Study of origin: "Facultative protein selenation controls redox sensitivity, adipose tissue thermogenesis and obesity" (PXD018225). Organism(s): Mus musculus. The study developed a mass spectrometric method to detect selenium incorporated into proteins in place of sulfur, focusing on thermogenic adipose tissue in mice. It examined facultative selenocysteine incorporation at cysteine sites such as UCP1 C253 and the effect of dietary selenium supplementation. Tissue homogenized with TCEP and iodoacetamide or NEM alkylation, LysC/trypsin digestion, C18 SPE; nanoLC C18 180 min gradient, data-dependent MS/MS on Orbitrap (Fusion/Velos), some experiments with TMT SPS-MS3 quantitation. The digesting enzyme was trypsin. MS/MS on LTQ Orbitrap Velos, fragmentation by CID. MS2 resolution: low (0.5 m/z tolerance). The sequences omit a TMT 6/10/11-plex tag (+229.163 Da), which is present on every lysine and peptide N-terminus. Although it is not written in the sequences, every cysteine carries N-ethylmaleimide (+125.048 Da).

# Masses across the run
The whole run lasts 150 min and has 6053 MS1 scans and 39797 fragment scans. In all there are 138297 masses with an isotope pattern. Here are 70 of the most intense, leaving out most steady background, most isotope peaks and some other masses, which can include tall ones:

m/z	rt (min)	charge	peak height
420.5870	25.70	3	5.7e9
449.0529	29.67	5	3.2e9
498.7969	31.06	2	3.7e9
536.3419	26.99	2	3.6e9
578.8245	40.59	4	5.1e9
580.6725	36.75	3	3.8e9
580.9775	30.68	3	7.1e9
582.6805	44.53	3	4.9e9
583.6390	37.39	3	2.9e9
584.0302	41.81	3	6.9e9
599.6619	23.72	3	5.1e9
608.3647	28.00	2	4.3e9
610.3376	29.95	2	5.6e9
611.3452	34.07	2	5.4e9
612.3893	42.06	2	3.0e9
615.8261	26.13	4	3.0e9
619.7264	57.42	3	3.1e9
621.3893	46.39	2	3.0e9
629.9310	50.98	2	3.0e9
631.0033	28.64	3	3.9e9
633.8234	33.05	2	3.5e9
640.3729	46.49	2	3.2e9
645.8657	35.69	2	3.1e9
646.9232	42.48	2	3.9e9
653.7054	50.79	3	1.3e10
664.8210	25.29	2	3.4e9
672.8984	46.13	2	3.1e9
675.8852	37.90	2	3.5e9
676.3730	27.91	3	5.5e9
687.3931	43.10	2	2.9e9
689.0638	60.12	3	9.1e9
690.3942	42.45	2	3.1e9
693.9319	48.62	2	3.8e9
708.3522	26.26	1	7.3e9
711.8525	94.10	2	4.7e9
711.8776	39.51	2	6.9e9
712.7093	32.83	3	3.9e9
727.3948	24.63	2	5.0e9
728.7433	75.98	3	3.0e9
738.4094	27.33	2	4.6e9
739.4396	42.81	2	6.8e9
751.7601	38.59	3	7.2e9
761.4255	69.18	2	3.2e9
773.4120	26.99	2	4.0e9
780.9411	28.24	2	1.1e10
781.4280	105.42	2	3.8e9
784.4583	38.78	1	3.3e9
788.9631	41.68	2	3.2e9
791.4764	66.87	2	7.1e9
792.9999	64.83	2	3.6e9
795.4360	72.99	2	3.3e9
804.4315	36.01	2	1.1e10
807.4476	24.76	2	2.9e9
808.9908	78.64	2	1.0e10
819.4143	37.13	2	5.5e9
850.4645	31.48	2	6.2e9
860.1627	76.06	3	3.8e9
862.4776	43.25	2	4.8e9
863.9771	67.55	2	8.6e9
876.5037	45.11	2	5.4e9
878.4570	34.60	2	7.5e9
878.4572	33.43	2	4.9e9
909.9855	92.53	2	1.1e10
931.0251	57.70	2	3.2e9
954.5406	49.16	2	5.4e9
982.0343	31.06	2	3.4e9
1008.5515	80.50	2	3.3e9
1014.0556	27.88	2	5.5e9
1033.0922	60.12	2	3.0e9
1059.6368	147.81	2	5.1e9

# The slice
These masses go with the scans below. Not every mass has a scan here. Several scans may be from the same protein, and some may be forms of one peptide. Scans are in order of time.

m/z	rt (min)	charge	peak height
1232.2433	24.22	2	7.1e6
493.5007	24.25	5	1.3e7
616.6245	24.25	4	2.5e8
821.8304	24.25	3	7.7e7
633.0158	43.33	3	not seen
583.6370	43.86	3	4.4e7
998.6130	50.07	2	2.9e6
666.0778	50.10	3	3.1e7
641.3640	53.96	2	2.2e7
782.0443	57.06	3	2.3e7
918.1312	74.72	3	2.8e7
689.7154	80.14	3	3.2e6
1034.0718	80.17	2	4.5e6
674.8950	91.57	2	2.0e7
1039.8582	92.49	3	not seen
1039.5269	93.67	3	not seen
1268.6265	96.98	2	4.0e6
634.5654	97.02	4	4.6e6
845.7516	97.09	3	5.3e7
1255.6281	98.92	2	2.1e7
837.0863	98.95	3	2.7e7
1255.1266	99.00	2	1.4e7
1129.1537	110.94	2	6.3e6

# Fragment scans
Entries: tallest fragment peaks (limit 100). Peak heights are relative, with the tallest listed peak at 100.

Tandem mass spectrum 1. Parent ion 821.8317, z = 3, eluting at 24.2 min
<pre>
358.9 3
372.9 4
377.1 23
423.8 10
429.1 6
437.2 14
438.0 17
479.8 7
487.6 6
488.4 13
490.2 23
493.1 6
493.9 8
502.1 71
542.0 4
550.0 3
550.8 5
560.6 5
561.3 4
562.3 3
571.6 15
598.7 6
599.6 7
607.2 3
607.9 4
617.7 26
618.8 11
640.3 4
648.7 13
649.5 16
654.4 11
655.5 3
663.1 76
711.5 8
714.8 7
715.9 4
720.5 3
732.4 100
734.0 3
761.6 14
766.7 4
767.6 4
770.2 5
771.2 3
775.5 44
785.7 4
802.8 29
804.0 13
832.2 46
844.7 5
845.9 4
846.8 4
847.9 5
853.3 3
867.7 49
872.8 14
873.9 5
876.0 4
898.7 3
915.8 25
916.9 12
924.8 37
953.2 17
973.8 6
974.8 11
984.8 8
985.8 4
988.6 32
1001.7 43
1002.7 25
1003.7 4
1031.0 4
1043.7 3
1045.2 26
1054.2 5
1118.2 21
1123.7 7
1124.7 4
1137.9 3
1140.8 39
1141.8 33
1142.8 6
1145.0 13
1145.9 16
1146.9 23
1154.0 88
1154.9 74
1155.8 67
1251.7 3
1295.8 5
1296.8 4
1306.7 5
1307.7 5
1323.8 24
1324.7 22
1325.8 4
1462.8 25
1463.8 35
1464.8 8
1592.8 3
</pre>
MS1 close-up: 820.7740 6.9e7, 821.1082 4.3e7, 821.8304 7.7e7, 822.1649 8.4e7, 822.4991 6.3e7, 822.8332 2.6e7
Peak labels: 560.6 -> y3; 617.7 -> y4; 802.8 -> y6; 915.8 -> y7; 1043.7 -> y8; 1140.8 -> y9; 1462.8 -> y12; 732.4 -> y12^2; 872.8 -> b3; 437.2 -> b3^2; 1001.7 -> b4; 550.0 -> b5^2; 1323.8 -> b7; 599.6 -> y4-18; 898.7 -> y7-17; 984.8 -> b4-17; 844.7 -> a3; 618.8 -> y4 iso1; 873.9 -> b3 iso1; 916.9 -> y7 iso1; 985.8 -> b4-17 iso1; 1002.7 -> b4 iso1; 1141.8 -> y9 iso1; 1324.7 -> b7 iso1
Assignment: RKEEPPQPQLANGALK
Probability correct: 90%
Protein: GEL complex subunit OPTI (Rab5if, Q9CQT9)

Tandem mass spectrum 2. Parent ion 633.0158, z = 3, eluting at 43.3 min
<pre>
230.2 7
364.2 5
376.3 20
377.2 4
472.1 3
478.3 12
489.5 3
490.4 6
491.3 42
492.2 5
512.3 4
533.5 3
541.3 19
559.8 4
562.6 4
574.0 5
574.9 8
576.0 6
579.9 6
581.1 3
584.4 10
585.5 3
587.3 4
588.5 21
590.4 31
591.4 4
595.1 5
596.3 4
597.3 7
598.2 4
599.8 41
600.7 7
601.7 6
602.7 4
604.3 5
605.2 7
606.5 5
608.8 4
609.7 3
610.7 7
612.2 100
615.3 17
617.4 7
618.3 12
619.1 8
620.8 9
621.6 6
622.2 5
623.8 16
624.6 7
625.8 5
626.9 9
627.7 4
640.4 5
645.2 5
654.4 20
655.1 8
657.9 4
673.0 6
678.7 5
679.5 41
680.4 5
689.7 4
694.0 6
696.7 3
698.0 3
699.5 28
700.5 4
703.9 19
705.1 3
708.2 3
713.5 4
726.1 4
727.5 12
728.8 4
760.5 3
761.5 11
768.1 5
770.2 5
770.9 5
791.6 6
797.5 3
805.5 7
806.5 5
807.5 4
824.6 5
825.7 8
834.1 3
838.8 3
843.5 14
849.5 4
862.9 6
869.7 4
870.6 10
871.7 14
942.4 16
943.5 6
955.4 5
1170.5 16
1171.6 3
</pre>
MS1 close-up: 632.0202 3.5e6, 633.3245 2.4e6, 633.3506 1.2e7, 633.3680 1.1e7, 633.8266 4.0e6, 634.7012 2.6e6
Peak labels: 376.3 -> y1; 491.3 -> y2; 590.4 -> y3; 727.5 -> y4; 955.4 -> y5; 478.3 -> y5^2; 599.8 -> y8^2; 584.4 -> b3; 699.5 -> b4; 843.5 -> b6; 942.4 -> b7; 1170.5 -> b8; 654.4 -> b9^2; 703.9 -> b10^2; 761.5 -> b11^2 or y11-18^2; 626.9 -> precursor-18^3; 377.2 -> y1 iso1; 492.2 -> y2 iso1; 585.5 -> b3 iso1; 591.4 -> y3 iso1; 700.5 -> b4 iso1; 943.5 -> b7 iso1; 1171.6 -> b8 iso1
Assignment: QLLDSGVCHVDK
Probability correct: 99%
Protein: KN motif and ankyrin repeat domain-containing protein 2 (Kank2, Q8BX02)

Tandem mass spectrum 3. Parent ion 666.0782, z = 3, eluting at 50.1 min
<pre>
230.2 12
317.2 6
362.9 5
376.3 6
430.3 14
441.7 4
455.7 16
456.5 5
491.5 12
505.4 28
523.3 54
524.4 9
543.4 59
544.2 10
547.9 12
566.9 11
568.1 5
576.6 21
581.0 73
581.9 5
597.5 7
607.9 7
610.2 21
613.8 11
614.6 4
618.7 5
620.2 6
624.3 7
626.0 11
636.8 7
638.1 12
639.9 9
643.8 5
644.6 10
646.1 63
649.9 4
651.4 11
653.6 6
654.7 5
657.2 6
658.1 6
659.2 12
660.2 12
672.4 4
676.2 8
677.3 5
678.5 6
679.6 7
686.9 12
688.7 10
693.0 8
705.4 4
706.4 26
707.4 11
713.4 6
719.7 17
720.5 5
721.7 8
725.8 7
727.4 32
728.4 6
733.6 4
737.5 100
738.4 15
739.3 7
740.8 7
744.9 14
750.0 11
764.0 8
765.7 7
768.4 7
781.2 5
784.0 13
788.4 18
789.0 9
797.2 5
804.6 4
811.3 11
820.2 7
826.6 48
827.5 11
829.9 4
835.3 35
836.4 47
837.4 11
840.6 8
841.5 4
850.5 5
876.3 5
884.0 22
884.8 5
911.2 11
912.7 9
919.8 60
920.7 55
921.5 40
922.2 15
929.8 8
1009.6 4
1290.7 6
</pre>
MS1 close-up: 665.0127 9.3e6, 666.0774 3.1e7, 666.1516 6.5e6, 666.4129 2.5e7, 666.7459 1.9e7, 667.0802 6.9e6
Peak labels: 376.3 -> y1; 523.3 -> y2; 836.4 -> y5; 597.5 -> y6^2; 1290.7 -> y7; 646.1 -> y7^2; 727.4 -> y8^2; 784.0 -> y9^2; 840.6 -> y10^2; 317.2 -> b1; 430.3 -> b2; 543.4 -> b3; 706.4 -> b4; 581.0 -> b6^2; 737.5 -> b9^2; 811.3 -> b10^2; 505.4 -> y2-18; 678.5 -> a4; 524.4 -> y2 iso1; 544.2 -> b3 iso1; 707.4 -> b4 iso1; 837.4 -> y5 iso1
Assignment: SILYPKPTDFK
Probability correct: 99%
Protein: Polyamine-transporting ATPase 13A3 (Atp13a3, Q5XF89)

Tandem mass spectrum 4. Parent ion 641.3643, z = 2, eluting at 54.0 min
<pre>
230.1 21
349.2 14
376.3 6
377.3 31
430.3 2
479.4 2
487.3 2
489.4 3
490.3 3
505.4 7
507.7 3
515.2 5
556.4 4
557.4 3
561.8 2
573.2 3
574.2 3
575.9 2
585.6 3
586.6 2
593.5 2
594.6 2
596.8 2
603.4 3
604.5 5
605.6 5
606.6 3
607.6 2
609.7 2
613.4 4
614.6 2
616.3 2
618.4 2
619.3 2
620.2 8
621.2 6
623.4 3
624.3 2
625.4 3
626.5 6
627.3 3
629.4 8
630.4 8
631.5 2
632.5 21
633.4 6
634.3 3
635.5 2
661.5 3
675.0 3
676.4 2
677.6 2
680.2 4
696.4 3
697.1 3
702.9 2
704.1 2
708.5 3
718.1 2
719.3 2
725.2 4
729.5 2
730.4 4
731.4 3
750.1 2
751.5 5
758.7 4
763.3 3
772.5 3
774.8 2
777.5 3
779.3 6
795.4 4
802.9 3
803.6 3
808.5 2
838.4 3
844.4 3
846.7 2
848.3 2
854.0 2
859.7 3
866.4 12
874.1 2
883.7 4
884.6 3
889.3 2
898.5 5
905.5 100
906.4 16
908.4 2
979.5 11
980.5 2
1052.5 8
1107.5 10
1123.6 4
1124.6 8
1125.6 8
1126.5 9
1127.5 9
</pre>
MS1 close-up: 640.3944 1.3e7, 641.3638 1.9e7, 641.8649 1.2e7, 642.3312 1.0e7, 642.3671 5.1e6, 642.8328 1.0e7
Peak labels: 487.3 -> y4; 905.5 -> y8; 377.3 -> b1; 795.4 -> b5; 866.4 -> b6; 979.5 -> b7; 1107.5 -> b8; 603.4 -> b3-18; 349.2 -> a1; 632.5 -> precursor-18^2; 906.4 -> y8 iso1; 980.5 -> b7 iso1
Assignment: FPFSSALQR
Probability correct: 99%
Protein: Polyamine-transporting ATPase 13A3 (Atp13a3, Q5XF89) (or a close relative)

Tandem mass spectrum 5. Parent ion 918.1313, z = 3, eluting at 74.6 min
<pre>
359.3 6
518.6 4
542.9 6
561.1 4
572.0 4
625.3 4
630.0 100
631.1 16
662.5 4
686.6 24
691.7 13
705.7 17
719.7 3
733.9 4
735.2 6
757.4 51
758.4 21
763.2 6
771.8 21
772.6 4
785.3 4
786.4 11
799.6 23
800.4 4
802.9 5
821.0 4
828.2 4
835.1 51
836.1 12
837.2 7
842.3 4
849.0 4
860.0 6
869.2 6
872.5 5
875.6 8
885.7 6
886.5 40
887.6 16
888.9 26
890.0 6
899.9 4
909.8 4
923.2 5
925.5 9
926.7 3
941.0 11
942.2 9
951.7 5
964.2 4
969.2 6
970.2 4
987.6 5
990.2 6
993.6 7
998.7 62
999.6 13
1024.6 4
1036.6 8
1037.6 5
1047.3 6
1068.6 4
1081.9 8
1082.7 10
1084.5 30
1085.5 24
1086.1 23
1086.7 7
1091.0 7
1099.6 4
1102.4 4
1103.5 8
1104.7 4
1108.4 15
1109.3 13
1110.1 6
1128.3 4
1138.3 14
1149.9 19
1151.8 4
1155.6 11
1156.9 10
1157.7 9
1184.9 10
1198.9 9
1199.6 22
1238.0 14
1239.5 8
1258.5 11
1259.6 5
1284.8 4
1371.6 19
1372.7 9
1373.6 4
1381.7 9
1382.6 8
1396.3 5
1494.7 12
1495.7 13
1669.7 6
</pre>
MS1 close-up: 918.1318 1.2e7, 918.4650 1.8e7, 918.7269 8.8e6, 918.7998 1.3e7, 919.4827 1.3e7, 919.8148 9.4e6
Peak labels: 757.4 -> y7; 872.5 -> y8; 987.6 -> y9; 1084.5 -> y10; 1155.6 -> y11; 1381.7 -> y13; 691.7 -> y13^2; 1494.7 -> y14; 1258.5 -> b8; 630.0 -> b8^2; 1371.6 -> b9; 686.6 -> b9^2; 799.6 -> b11^2; 835.1 -> b12^2; 941.0 -> b14^2; 998.7 -> b15^2; 1047.3 -> b16^2; 1082.7 -> b17^2; 758.4 -> y7 iso1; 1085.5 -> y10 iso1; 1259.6 -> b8 iso1; 1372.7 -> b9 iso1; 1382.6 -> y13 iso1; 1495.7 -> y14 iso1
Assignment: SRSELCLDLPEAPDDPAALETR
Probability correct: 99%
Protein: KN motif and ankyrin repeat domain-containing protein 2 (Kank2, Q8BX02)

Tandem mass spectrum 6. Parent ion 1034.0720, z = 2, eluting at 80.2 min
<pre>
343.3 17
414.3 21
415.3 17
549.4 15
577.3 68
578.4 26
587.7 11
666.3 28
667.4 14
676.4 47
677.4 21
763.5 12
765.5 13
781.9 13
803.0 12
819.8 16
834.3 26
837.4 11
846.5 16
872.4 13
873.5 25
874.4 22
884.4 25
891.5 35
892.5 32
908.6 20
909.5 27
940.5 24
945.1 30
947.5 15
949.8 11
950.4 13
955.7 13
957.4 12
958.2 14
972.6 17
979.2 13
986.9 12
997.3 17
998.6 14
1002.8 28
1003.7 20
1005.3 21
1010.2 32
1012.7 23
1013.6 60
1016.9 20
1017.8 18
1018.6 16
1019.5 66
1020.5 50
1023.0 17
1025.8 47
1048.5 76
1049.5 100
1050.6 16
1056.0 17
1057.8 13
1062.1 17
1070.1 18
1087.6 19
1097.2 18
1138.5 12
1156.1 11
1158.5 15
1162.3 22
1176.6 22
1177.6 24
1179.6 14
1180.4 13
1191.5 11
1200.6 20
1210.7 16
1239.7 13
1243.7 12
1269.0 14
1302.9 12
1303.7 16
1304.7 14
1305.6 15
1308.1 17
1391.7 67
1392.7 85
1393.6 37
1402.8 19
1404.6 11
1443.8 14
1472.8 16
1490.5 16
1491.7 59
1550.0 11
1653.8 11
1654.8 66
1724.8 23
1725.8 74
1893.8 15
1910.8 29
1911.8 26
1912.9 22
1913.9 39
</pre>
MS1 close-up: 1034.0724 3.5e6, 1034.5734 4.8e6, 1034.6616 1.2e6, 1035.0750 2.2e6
Peak labels: 666.3 -> y6; 765.5 -> y7; 1048.5 -> y9; 1176.6 -> y10; 1391.7 -> y12; 1653.8 -> y14; 1724.8 -> y15; 343.3 -> b1; 414.3 -> b2; 577.3 -> b3; 676.4 -> b4; 763.5 -> b5; 891.5 -> b6; 1019.5 -> b7; 1158.5 -> y10-18; 873.5 -> b6-18; 549.4 -> a3; 578.4 -> b3 iso1; 667.4 -> y6 iso1; 677.4 -> b4 iso1; 1020.5 -> b7 iso1
Assignment: IAYVSQQPWVFSGTVR
Probability correct: 99%
Protein: ATP-binding cassette sub-family C member 4 (Abcc4, E9Q236)

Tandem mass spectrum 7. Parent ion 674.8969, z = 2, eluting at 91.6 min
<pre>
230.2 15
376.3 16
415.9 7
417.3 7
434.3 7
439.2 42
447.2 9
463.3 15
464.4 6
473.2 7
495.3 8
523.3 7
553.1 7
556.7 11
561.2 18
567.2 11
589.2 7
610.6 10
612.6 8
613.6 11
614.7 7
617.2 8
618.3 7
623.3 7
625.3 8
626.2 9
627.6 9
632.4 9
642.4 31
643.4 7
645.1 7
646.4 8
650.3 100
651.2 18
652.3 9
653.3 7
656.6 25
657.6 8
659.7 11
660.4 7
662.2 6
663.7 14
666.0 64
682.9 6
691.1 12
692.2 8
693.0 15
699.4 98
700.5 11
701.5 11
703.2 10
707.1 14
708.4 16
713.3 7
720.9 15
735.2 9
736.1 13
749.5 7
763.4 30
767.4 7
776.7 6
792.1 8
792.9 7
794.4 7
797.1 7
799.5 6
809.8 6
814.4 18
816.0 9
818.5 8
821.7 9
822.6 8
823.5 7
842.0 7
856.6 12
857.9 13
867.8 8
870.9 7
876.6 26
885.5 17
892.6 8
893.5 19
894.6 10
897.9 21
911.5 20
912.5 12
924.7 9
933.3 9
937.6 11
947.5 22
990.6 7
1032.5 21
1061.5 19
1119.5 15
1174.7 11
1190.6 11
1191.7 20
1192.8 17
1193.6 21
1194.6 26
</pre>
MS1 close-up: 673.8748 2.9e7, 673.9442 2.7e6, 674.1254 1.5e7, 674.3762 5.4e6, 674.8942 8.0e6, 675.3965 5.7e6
Peak labels: 473.2 -> y4; 699.4 -> y6; 814.4 -> y7; 885.5 -> y8; 1032.5 -> y9; 650.3 -> b4; 763.4 -> b5; 876.6 -> b6; 947.5 -> b7; 1061.5 -> b8; 1174.7 -> b9; 666.0 -> precursor-18^2; 651.2 -> b4 iso1; 700.5 -> y6 iso1
Assignment: SFADLIANLR
Probability correct: 99%
Protein: ATP-binding cassette sub-family C member 4 (Abcc4, E9Q236)

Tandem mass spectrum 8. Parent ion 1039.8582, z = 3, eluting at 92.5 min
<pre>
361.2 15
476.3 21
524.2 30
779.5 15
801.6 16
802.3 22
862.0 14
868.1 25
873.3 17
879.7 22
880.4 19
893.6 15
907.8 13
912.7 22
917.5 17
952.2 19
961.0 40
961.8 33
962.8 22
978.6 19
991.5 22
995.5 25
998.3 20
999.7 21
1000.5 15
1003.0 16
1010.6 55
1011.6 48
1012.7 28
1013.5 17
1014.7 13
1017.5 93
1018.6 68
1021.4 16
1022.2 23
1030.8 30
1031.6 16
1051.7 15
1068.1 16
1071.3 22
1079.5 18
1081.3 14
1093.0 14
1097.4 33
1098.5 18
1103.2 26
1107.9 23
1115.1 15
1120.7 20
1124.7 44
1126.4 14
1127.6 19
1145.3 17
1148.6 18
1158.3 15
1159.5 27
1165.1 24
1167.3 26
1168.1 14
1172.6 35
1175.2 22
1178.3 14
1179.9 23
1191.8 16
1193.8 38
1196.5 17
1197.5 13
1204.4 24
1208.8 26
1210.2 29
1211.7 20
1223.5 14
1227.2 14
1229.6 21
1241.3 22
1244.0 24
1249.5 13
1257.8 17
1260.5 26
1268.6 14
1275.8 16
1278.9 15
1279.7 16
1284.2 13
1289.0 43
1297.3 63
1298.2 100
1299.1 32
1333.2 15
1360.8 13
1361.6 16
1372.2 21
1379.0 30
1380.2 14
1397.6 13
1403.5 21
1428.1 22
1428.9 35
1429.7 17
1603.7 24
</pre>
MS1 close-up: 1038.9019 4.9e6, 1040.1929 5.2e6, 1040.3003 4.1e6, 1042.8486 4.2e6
Peak labels: 361.2 -> y3; 524.2 -> y4; 1097.4 -> y10; 1196.5 -> y11; 1210.2 -> y22^2; 879.7 -> b16^2; 961.0 -> b17^2; 1297.3 -> b24^2; 1379.0 -> b25^2; 1428.1 -> b26^2; 1010.6 -> b18^2 or y9; 1079.5 -> y20^2 or y10-18; 1098.5 -> y10 iso1; 1197.5 -> y11 iso1
Assignment: GPSGLGFNIVGGTDQQYVSNDSGIYVSR via the M+1 peak
Probability correct: 20%
Next best: GPSGLGFNIVGGTDQQYVSN[+0.9840]DSGIYVSR, 20%; GPSGLGFN[+0.9840]IVGGTDQQYVSNDSGIYVSR, 5%
Protein: Synaptojanin-2-binding protein (Synj2bp, Q9D6K5), if the peptide is right

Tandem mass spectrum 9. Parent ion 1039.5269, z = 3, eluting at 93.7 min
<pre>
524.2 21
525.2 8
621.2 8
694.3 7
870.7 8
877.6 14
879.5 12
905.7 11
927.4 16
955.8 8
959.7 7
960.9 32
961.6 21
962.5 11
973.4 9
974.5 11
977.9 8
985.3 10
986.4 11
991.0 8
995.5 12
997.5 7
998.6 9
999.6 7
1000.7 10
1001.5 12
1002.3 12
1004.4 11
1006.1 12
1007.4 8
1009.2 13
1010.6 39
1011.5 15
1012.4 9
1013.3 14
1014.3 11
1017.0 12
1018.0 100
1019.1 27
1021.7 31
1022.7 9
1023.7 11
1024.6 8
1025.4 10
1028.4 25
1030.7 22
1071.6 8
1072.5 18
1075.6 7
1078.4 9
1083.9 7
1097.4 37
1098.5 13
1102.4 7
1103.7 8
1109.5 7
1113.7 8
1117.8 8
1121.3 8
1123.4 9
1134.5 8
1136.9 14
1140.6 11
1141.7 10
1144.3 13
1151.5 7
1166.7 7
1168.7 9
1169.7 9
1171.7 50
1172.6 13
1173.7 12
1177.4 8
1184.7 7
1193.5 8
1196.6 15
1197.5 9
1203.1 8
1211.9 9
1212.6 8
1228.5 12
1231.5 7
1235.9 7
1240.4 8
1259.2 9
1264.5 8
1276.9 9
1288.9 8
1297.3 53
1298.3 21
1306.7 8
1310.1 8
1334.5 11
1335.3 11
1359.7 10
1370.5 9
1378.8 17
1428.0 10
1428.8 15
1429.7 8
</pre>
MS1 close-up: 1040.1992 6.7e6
Peak labels: 524.2 -> y4; 694.3 -> y6; 1097.4 -> y10; 1196.6 -> y11; 1359.7 -> y12; 973.4 -> y18^2; 1072.5 -> b9; 1171.7 -> b10; 879.5 -> b16^2; 960.9 -> b17^2; 1168.7 -> b21^2; 1297.3 -> b24^2; 1378.8 -> b25^2; 1010.6 -> b18^2 or y9; 525.2 -> y4 iso1; 1098.5 -> y10 iso1; 1172.6 -> b10 iso1; 1197.5 -> y11 iso1
Assignment: GPSGLGFNIVGGTDQQYVSNDSGIYVSR
Probability correct: 90%
Protein: Synaptojanin-2-binding protein (Synj2bp, Q9D6K5)

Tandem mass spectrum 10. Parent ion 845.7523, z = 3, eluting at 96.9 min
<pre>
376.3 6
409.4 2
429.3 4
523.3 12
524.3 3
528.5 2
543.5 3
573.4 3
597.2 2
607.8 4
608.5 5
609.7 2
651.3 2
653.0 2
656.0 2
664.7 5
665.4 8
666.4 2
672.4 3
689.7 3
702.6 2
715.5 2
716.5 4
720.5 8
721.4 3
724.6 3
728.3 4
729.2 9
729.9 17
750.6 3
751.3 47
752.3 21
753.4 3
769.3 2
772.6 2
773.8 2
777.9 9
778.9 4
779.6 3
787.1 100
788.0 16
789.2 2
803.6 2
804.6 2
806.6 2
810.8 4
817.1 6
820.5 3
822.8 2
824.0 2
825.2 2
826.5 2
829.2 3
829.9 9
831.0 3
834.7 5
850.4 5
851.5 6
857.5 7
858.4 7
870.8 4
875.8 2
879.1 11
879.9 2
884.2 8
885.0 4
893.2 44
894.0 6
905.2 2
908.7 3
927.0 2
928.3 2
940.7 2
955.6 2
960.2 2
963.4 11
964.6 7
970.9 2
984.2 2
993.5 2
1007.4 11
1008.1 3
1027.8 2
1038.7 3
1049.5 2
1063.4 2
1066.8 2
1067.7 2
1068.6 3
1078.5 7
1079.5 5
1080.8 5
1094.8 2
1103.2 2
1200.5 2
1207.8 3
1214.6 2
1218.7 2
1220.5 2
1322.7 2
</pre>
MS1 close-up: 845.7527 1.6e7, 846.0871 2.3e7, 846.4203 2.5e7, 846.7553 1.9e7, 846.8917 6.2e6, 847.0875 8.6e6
Peak labels: 523.3 -> y2; 751.3 -> y3; 850.4 -> y4; 963.4 -> y5; 1078.5 -> y6; 573.4 -> b3; 857.5 -> b5; 1214.6 -> b7; 607.8 -> b7^2; 729.2 -> b9^2; 787.1 -> b10^2; 893.2 -> b12^2; 1007.4 -> b13^2; 777.9 -> b10-18^2; 524.3 -> y2 iso1; 752.3 -> y3 iso1; 964.6 -> y5 iso1; 1079.5 -> y6 iso1
Assignment: TELFHCENEDLVCFK
Probability correct: 99%
Protein: Adenosine 5'-monophosphoramidase HINT3 (Hint3, Q9CPS6)

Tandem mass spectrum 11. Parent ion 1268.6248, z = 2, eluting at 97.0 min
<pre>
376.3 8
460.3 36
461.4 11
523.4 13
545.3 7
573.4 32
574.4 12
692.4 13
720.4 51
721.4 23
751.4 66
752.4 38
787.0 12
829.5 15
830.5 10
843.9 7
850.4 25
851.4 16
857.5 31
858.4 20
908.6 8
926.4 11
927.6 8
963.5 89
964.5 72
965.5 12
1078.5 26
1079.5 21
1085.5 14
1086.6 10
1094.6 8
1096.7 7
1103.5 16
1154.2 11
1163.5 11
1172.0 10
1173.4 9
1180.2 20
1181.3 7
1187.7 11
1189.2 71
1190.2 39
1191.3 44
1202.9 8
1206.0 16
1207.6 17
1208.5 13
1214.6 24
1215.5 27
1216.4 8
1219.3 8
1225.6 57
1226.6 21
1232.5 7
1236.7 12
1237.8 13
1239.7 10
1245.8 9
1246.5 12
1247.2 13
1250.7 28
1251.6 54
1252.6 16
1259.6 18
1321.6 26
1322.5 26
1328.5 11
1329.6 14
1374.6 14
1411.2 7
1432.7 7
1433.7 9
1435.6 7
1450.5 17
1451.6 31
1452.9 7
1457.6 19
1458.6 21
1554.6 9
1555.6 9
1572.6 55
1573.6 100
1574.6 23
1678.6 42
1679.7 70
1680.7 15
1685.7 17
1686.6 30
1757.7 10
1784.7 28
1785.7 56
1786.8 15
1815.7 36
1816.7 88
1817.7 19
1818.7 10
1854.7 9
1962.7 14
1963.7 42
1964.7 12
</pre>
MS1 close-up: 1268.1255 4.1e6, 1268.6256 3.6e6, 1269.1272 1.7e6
Peak labels: 376.3 -> y1; 523.4 -> y2; 751.4 -> y3; 850.4 -> y4; 963.5 -> y5; 1078.5 -> y6; 1207.6 -> y7; 1321.6 -> y8; 1450.5 -> y9; 1678.6 -> y10; 1815.7 -> y11; 908.6 -> y11^2; 1962.7 -> y12; 460.3 -> b2; 573.4 -> b3; 720.4 -> b4; 857.5 -> b5; 1085.5 -> b6; 1214.6 -> b7; 1328.5 -> b8; 1457.6 -> b9; 1572.6 -> b10; 787.0 -> b10^2; 1685.7 -> b11; 1784.7 -> b12; 1432.7 -> y9-18; 1433.7 -> y9-17; 1554.6 -> b10-18; 1555.6 -> b10-17; 545.3 -> a3; 692.4 -> a4; 829.5 -> a5; 461.4 -> b2 iso1; 574.4 -> b3 iso1; 721.4 -> b4 iso1; 752.4 -> y3 iso1; 851.4 -> y4 iso1; 858.4 -> b5 iso1; 1079.5 -> y6 iso1; 1086.6 -> b6 iso1; 1208.5 -> y7 iso1; 1322.5 -> y8 iso1; 1458.6 -> b9 iso1
Assignment: TELFHCENEDLVCFK via the M+1 peak
Probability correct: 99%
Protein: Adenosine 5'-monophosphoramidase HINT3 (Hint3, Q9CPS6)

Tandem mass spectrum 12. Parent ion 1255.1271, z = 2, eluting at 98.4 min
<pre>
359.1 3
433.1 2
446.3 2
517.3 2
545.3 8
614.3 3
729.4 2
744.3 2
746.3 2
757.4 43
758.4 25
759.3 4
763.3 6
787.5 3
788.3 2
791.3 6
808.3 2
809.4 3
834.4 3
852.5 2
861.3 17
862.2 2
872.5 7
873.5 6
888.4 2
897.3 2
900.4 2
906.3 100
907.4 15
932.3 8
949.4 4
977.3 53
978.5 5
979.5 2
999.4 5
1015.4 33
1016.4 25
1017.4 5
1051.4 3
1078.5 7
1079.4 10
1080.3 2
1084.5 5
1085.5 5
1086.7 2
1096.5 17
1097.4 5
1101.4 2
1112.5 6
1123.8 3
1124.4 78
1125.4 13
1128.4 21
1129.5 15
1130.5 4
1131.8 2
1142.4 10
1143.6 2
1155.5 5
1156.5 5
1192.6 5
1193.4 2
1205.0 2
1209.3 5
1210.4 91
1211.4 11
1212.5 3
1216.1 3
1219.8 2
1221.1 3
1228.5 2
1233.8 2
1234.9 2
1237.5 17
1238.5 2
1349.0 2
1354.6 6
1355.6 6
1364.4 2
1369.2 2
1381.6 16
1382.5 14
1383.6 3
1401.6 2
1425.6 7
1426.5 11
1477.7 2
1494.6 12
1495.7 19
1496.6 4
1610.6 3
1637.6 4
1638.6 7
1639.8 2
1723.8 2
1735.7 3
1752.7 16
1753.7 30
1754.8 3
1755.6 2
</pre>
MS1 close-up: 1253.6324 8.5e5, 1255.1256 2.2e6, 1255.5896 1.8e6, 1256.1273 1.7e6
Relative to scan 5, this peptide measures about 243.13 Da lighter. The peaks in common include scan 5's y7, y10, y11, y13 and y14. Shifted by that mass: that scan's b8 to 1015.4 (b6 here), b9 to 1128.4 (b7 here).
Peak labels: 757.4 -> y7; 1084.5 -> y10; 1155.5 -> y11; 1381.6 -> y13; 1494.6 -> y14; 900.4 -> b5; 1015.4 -> b6; 1128.4 -> b7; 1354.6 -> b9; 1425.6 -> b10; 1637.6 -> b12; 1752.7 -> b13; 1477.7 -> y14-17; 1735.7 -> b13-17; 758.4 -> y7 iso1; 1016.4 -> b6 iso1; 1129.5 -> b7 iso1; 1382.5 -> y13 iso1
Assignment: SELCLDLPEAPDDPAALETR
Probability correct: 99%
Protein: KN motif and ankyrin repeat domain-containing protein 2 (Kank2, Q8BX02)

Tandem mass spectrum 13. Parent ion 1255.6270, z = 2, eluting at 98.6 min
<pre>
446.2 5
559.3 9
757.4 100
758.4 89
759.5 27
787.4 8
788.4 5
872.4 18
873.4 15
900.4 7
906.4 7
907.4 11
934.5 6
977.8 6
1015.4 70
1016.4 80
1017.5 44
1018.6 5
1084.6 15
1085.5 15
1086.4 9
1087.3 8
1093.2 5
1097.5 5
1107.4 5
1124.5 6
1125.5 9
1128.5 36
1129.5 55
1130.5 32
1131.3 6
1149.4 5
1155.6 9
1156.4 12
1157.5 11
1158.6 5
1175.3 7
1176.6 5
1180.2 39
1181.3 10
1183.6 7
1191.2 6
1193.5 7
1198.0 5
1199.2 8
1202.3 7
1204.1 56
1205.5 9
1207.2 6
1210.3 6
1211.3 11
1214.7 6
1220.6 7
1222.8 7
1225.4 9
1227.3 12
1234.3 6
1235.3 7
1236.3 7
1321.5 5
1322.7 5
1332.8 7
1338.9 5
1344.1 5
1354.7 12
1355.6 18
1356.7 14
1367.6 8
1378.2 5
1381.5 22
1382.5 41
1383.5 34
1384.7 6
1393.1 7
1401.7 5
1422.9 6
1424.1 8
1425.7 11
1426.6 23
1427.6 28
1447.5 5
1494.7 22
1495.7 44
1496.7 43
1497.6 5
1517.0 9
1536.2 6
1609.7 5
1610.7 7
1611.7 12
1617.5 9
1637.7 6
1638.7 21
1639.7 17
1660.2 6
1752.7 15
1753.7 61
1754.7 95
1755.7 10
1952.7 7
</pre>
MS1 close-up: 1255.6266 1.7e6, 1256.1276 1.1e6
Peak labels: 757.4 -> y7; 872.4 -> y8; 1084.6 -> y10; 1155.6 -> y11; 1381.5 -> y13; 1494.7 -> y14; 446.2 -> b2; 559.3 -> b3; 787.4 -> b4; 900.4 -> b5; 1015.4 -> b6; 1128.5 -> b7; 1354.7 -> b9; 1425.7 -> b10; 1637.7 -> b12; 1752.7 -> b13; 788.4 -> b4 iso1
Assignment: SELCLDLPEAPDDPAALETR via the M+1 peak
Probability correct: 99%
Protein: KN motif and ankyrin repeat domain-containing protein 2 (Kank2, Q8BX02)

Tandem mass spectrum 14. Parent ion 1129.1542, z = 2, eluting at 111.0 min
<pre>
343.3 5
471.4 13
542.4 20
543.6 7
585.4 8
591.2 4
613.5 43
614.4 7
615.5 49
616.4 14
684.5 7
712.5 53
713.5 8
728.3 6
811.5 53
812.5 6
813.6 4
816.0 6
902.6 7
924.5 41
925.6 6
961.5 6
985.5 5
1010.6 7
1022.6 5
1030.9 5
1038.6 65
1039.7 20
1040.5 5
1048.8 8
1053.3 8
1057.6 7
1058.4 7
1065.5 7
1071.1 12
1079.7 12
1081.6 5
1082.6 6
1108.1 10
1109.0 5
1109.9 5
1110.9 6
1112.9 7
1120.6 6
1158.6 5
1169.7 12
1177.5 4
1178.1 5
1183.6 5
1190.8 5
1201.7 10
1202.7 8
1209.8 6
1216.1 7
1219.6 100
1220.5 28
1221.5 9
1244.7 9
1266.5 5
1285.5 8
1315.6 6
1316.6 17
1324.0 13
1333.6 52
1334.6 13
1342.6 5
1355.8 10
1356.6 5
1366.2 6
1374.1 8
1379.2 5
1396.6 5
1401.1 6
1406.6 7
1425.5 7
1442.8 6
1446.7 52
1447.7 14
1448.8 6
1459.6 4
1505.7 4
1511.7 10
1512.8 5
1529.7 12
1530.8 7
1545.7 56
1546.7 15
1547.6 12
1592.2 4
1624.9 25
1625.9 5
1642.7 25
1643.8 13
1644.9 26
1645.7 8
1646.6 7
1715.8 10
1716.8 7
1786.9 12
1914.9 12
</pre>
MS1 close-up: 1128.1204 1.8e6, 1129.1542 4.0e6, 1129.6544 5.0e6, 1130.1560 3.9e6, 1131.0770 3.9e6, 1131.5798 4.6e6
Peak labels: 615.5 -> y5; 728.3 -> y6; 902.6 -> y8; 1065.5 -> y9; 1219.6 -> y11; 1333.6 -> y12; 1446.7 -> y13; 1545.7 -> y14; 1644.9 -> y15; 1715.8 -> y16; 1786.9 -> y17; 1914.9 -> y18; 343.3 -> b1; 471.4 -> b2; 542.4 -> b3; 613.5 -> b4; 712.5 -> b5; 811.5 -> b6; 924.5 -> b7; 1038.6 -> b8; 1355.8 -> b11; 1442.8 -> b12; 1529.7 -> b13; 1642.7 -> b14; 1201.7 -> y11-18; 1315.6 -> y12-18; 1316.6 -> y12-17; 1511.7 -> b13-18; 1624.9 -> b14-18; 585.4 -> a4; 684.5 -> a5; 1010.6 -> a8; 614.4 -> b4 iso1; 616.4 -> y5 iso1; 713.5 -> b5 iso1; 812.5 -> b6 iso1; 925.6 -> b7 iso1; 1039.7 -> b8 iso1; 1220.5 -> y11 iso1; 1334.6 -> y12 iso1; 1356.6 -> b11 iso1; 1447.7 -> y13 iso1; 1530.8 -> b13 iso1; 1546.7 -> y14 iso1; 1643.8 -> b14 iso1; 1645.7 -> y15 iso1; 1716.8 -> y16 iso1
Assignment: LQAAVVLNPGYSSIPPVFR
Probability correct: 99%
Protein: THO complex subunit 5 homolog (Thoc5, Q8BKT7)

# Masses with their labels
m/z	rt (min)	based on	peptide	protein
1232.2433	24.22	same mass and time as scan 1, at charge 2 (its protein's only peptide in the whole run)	RKEEPPQPQLANGALK	Rab5if (rests on one peptide)
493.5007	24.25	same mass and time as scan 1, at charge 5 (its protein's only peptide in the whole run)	RKEEPPQPQLANGALK	Rab5if (rests on one peptide)
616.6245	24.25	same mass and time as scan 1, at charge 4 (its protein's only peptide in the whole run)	RKEEPPQPQLANGALK	Rab5if (rests on one peptide)
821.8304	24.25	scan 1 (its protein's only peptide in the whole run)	RKEEPPQPQLANGALK	Rab5if (rests on one peptide)
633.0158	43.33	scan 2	QLLDSGVCHVDK	Kank2
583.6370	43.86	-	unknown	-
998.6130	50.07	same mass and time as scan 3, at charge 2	SILYPKPTDFK	Atp13a3
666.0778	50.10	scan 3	SILYPKPTDFK	Atp13a3
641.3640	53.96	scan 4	FPFSSALQR	Atp13a3 (or a close relative)
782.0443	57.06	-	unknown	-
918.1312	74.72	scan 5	SRSELCLDLPEAPDDPAALETR	Kank2
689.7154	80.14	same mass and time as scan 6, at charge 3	IAYVSQQPWVFSGTVR	Abcc4
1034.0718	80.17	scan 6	IAYVSQQPWVFSGTVR	Abcc4
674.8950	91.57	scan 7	SFADLIANLR	Abcc4
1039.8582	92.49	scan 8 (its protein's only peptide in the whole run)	GPSGLGFNIVGGTDQQYVSNDSGIYVSR via the M+1 peak (only a guess)	Synj2bp, if the peptide is right (rests on one peptide)
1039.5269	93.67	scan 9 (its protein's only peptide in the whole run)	GPSGLGFNIVGGTDQQYVSNDSGIYVSR	Synj2bp (rests on one peptide)
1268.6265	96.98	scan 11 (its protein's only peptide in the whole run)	TELFHCENEDLVCFK via the M+1 peak	Hint3 (rests on one peptide)
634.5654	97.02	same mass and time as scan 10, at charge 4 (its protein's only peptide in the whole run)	TELFHCENEDLVCFK	Hint3 (rests on one peptide)
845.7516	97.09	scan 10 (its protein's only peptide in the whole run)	TELFHCENEDLVCFK	Hint3 (rests on one peptide)
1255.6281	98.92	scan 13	SELCLDLPEAPDDPAALETR via the M+1 peak	Kank2
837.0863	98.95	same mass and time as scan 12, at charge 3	SELCLDLPEAPDDPAALETR	Kank2
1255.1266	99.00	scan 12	SELCLDLPEAPDDPAALETR	Kank2
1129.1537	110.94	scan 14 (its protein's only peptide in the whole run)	LQAAVVLNPGYSSIPPVFR	Thoc5 (rests on one peptide)

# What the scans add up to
- Scans 2, 5, 12 and 13: 3 peptides of KN motif and ankyrin repeat domain-containing protein 2 (Kank2, Q8BX02). These scans cover residues 246-267 and 677-688 of its 843 residues.
- Scans 3 and 4: 2 peptides of Polyamine-transporting ATPase 13A3 (Atp13a3, Q5XF89). These scans cover residues 391-401 and 622-630 of its 1219 residues. 1 of the peptides could also come from a close relative.
- Scans 6 and 7: 2 peptides of ATP-binding cassette sub-family C member 4 (Abcc4, E9Q236). These scans cover residues 294-303 and 475-490 of its 1325 residues.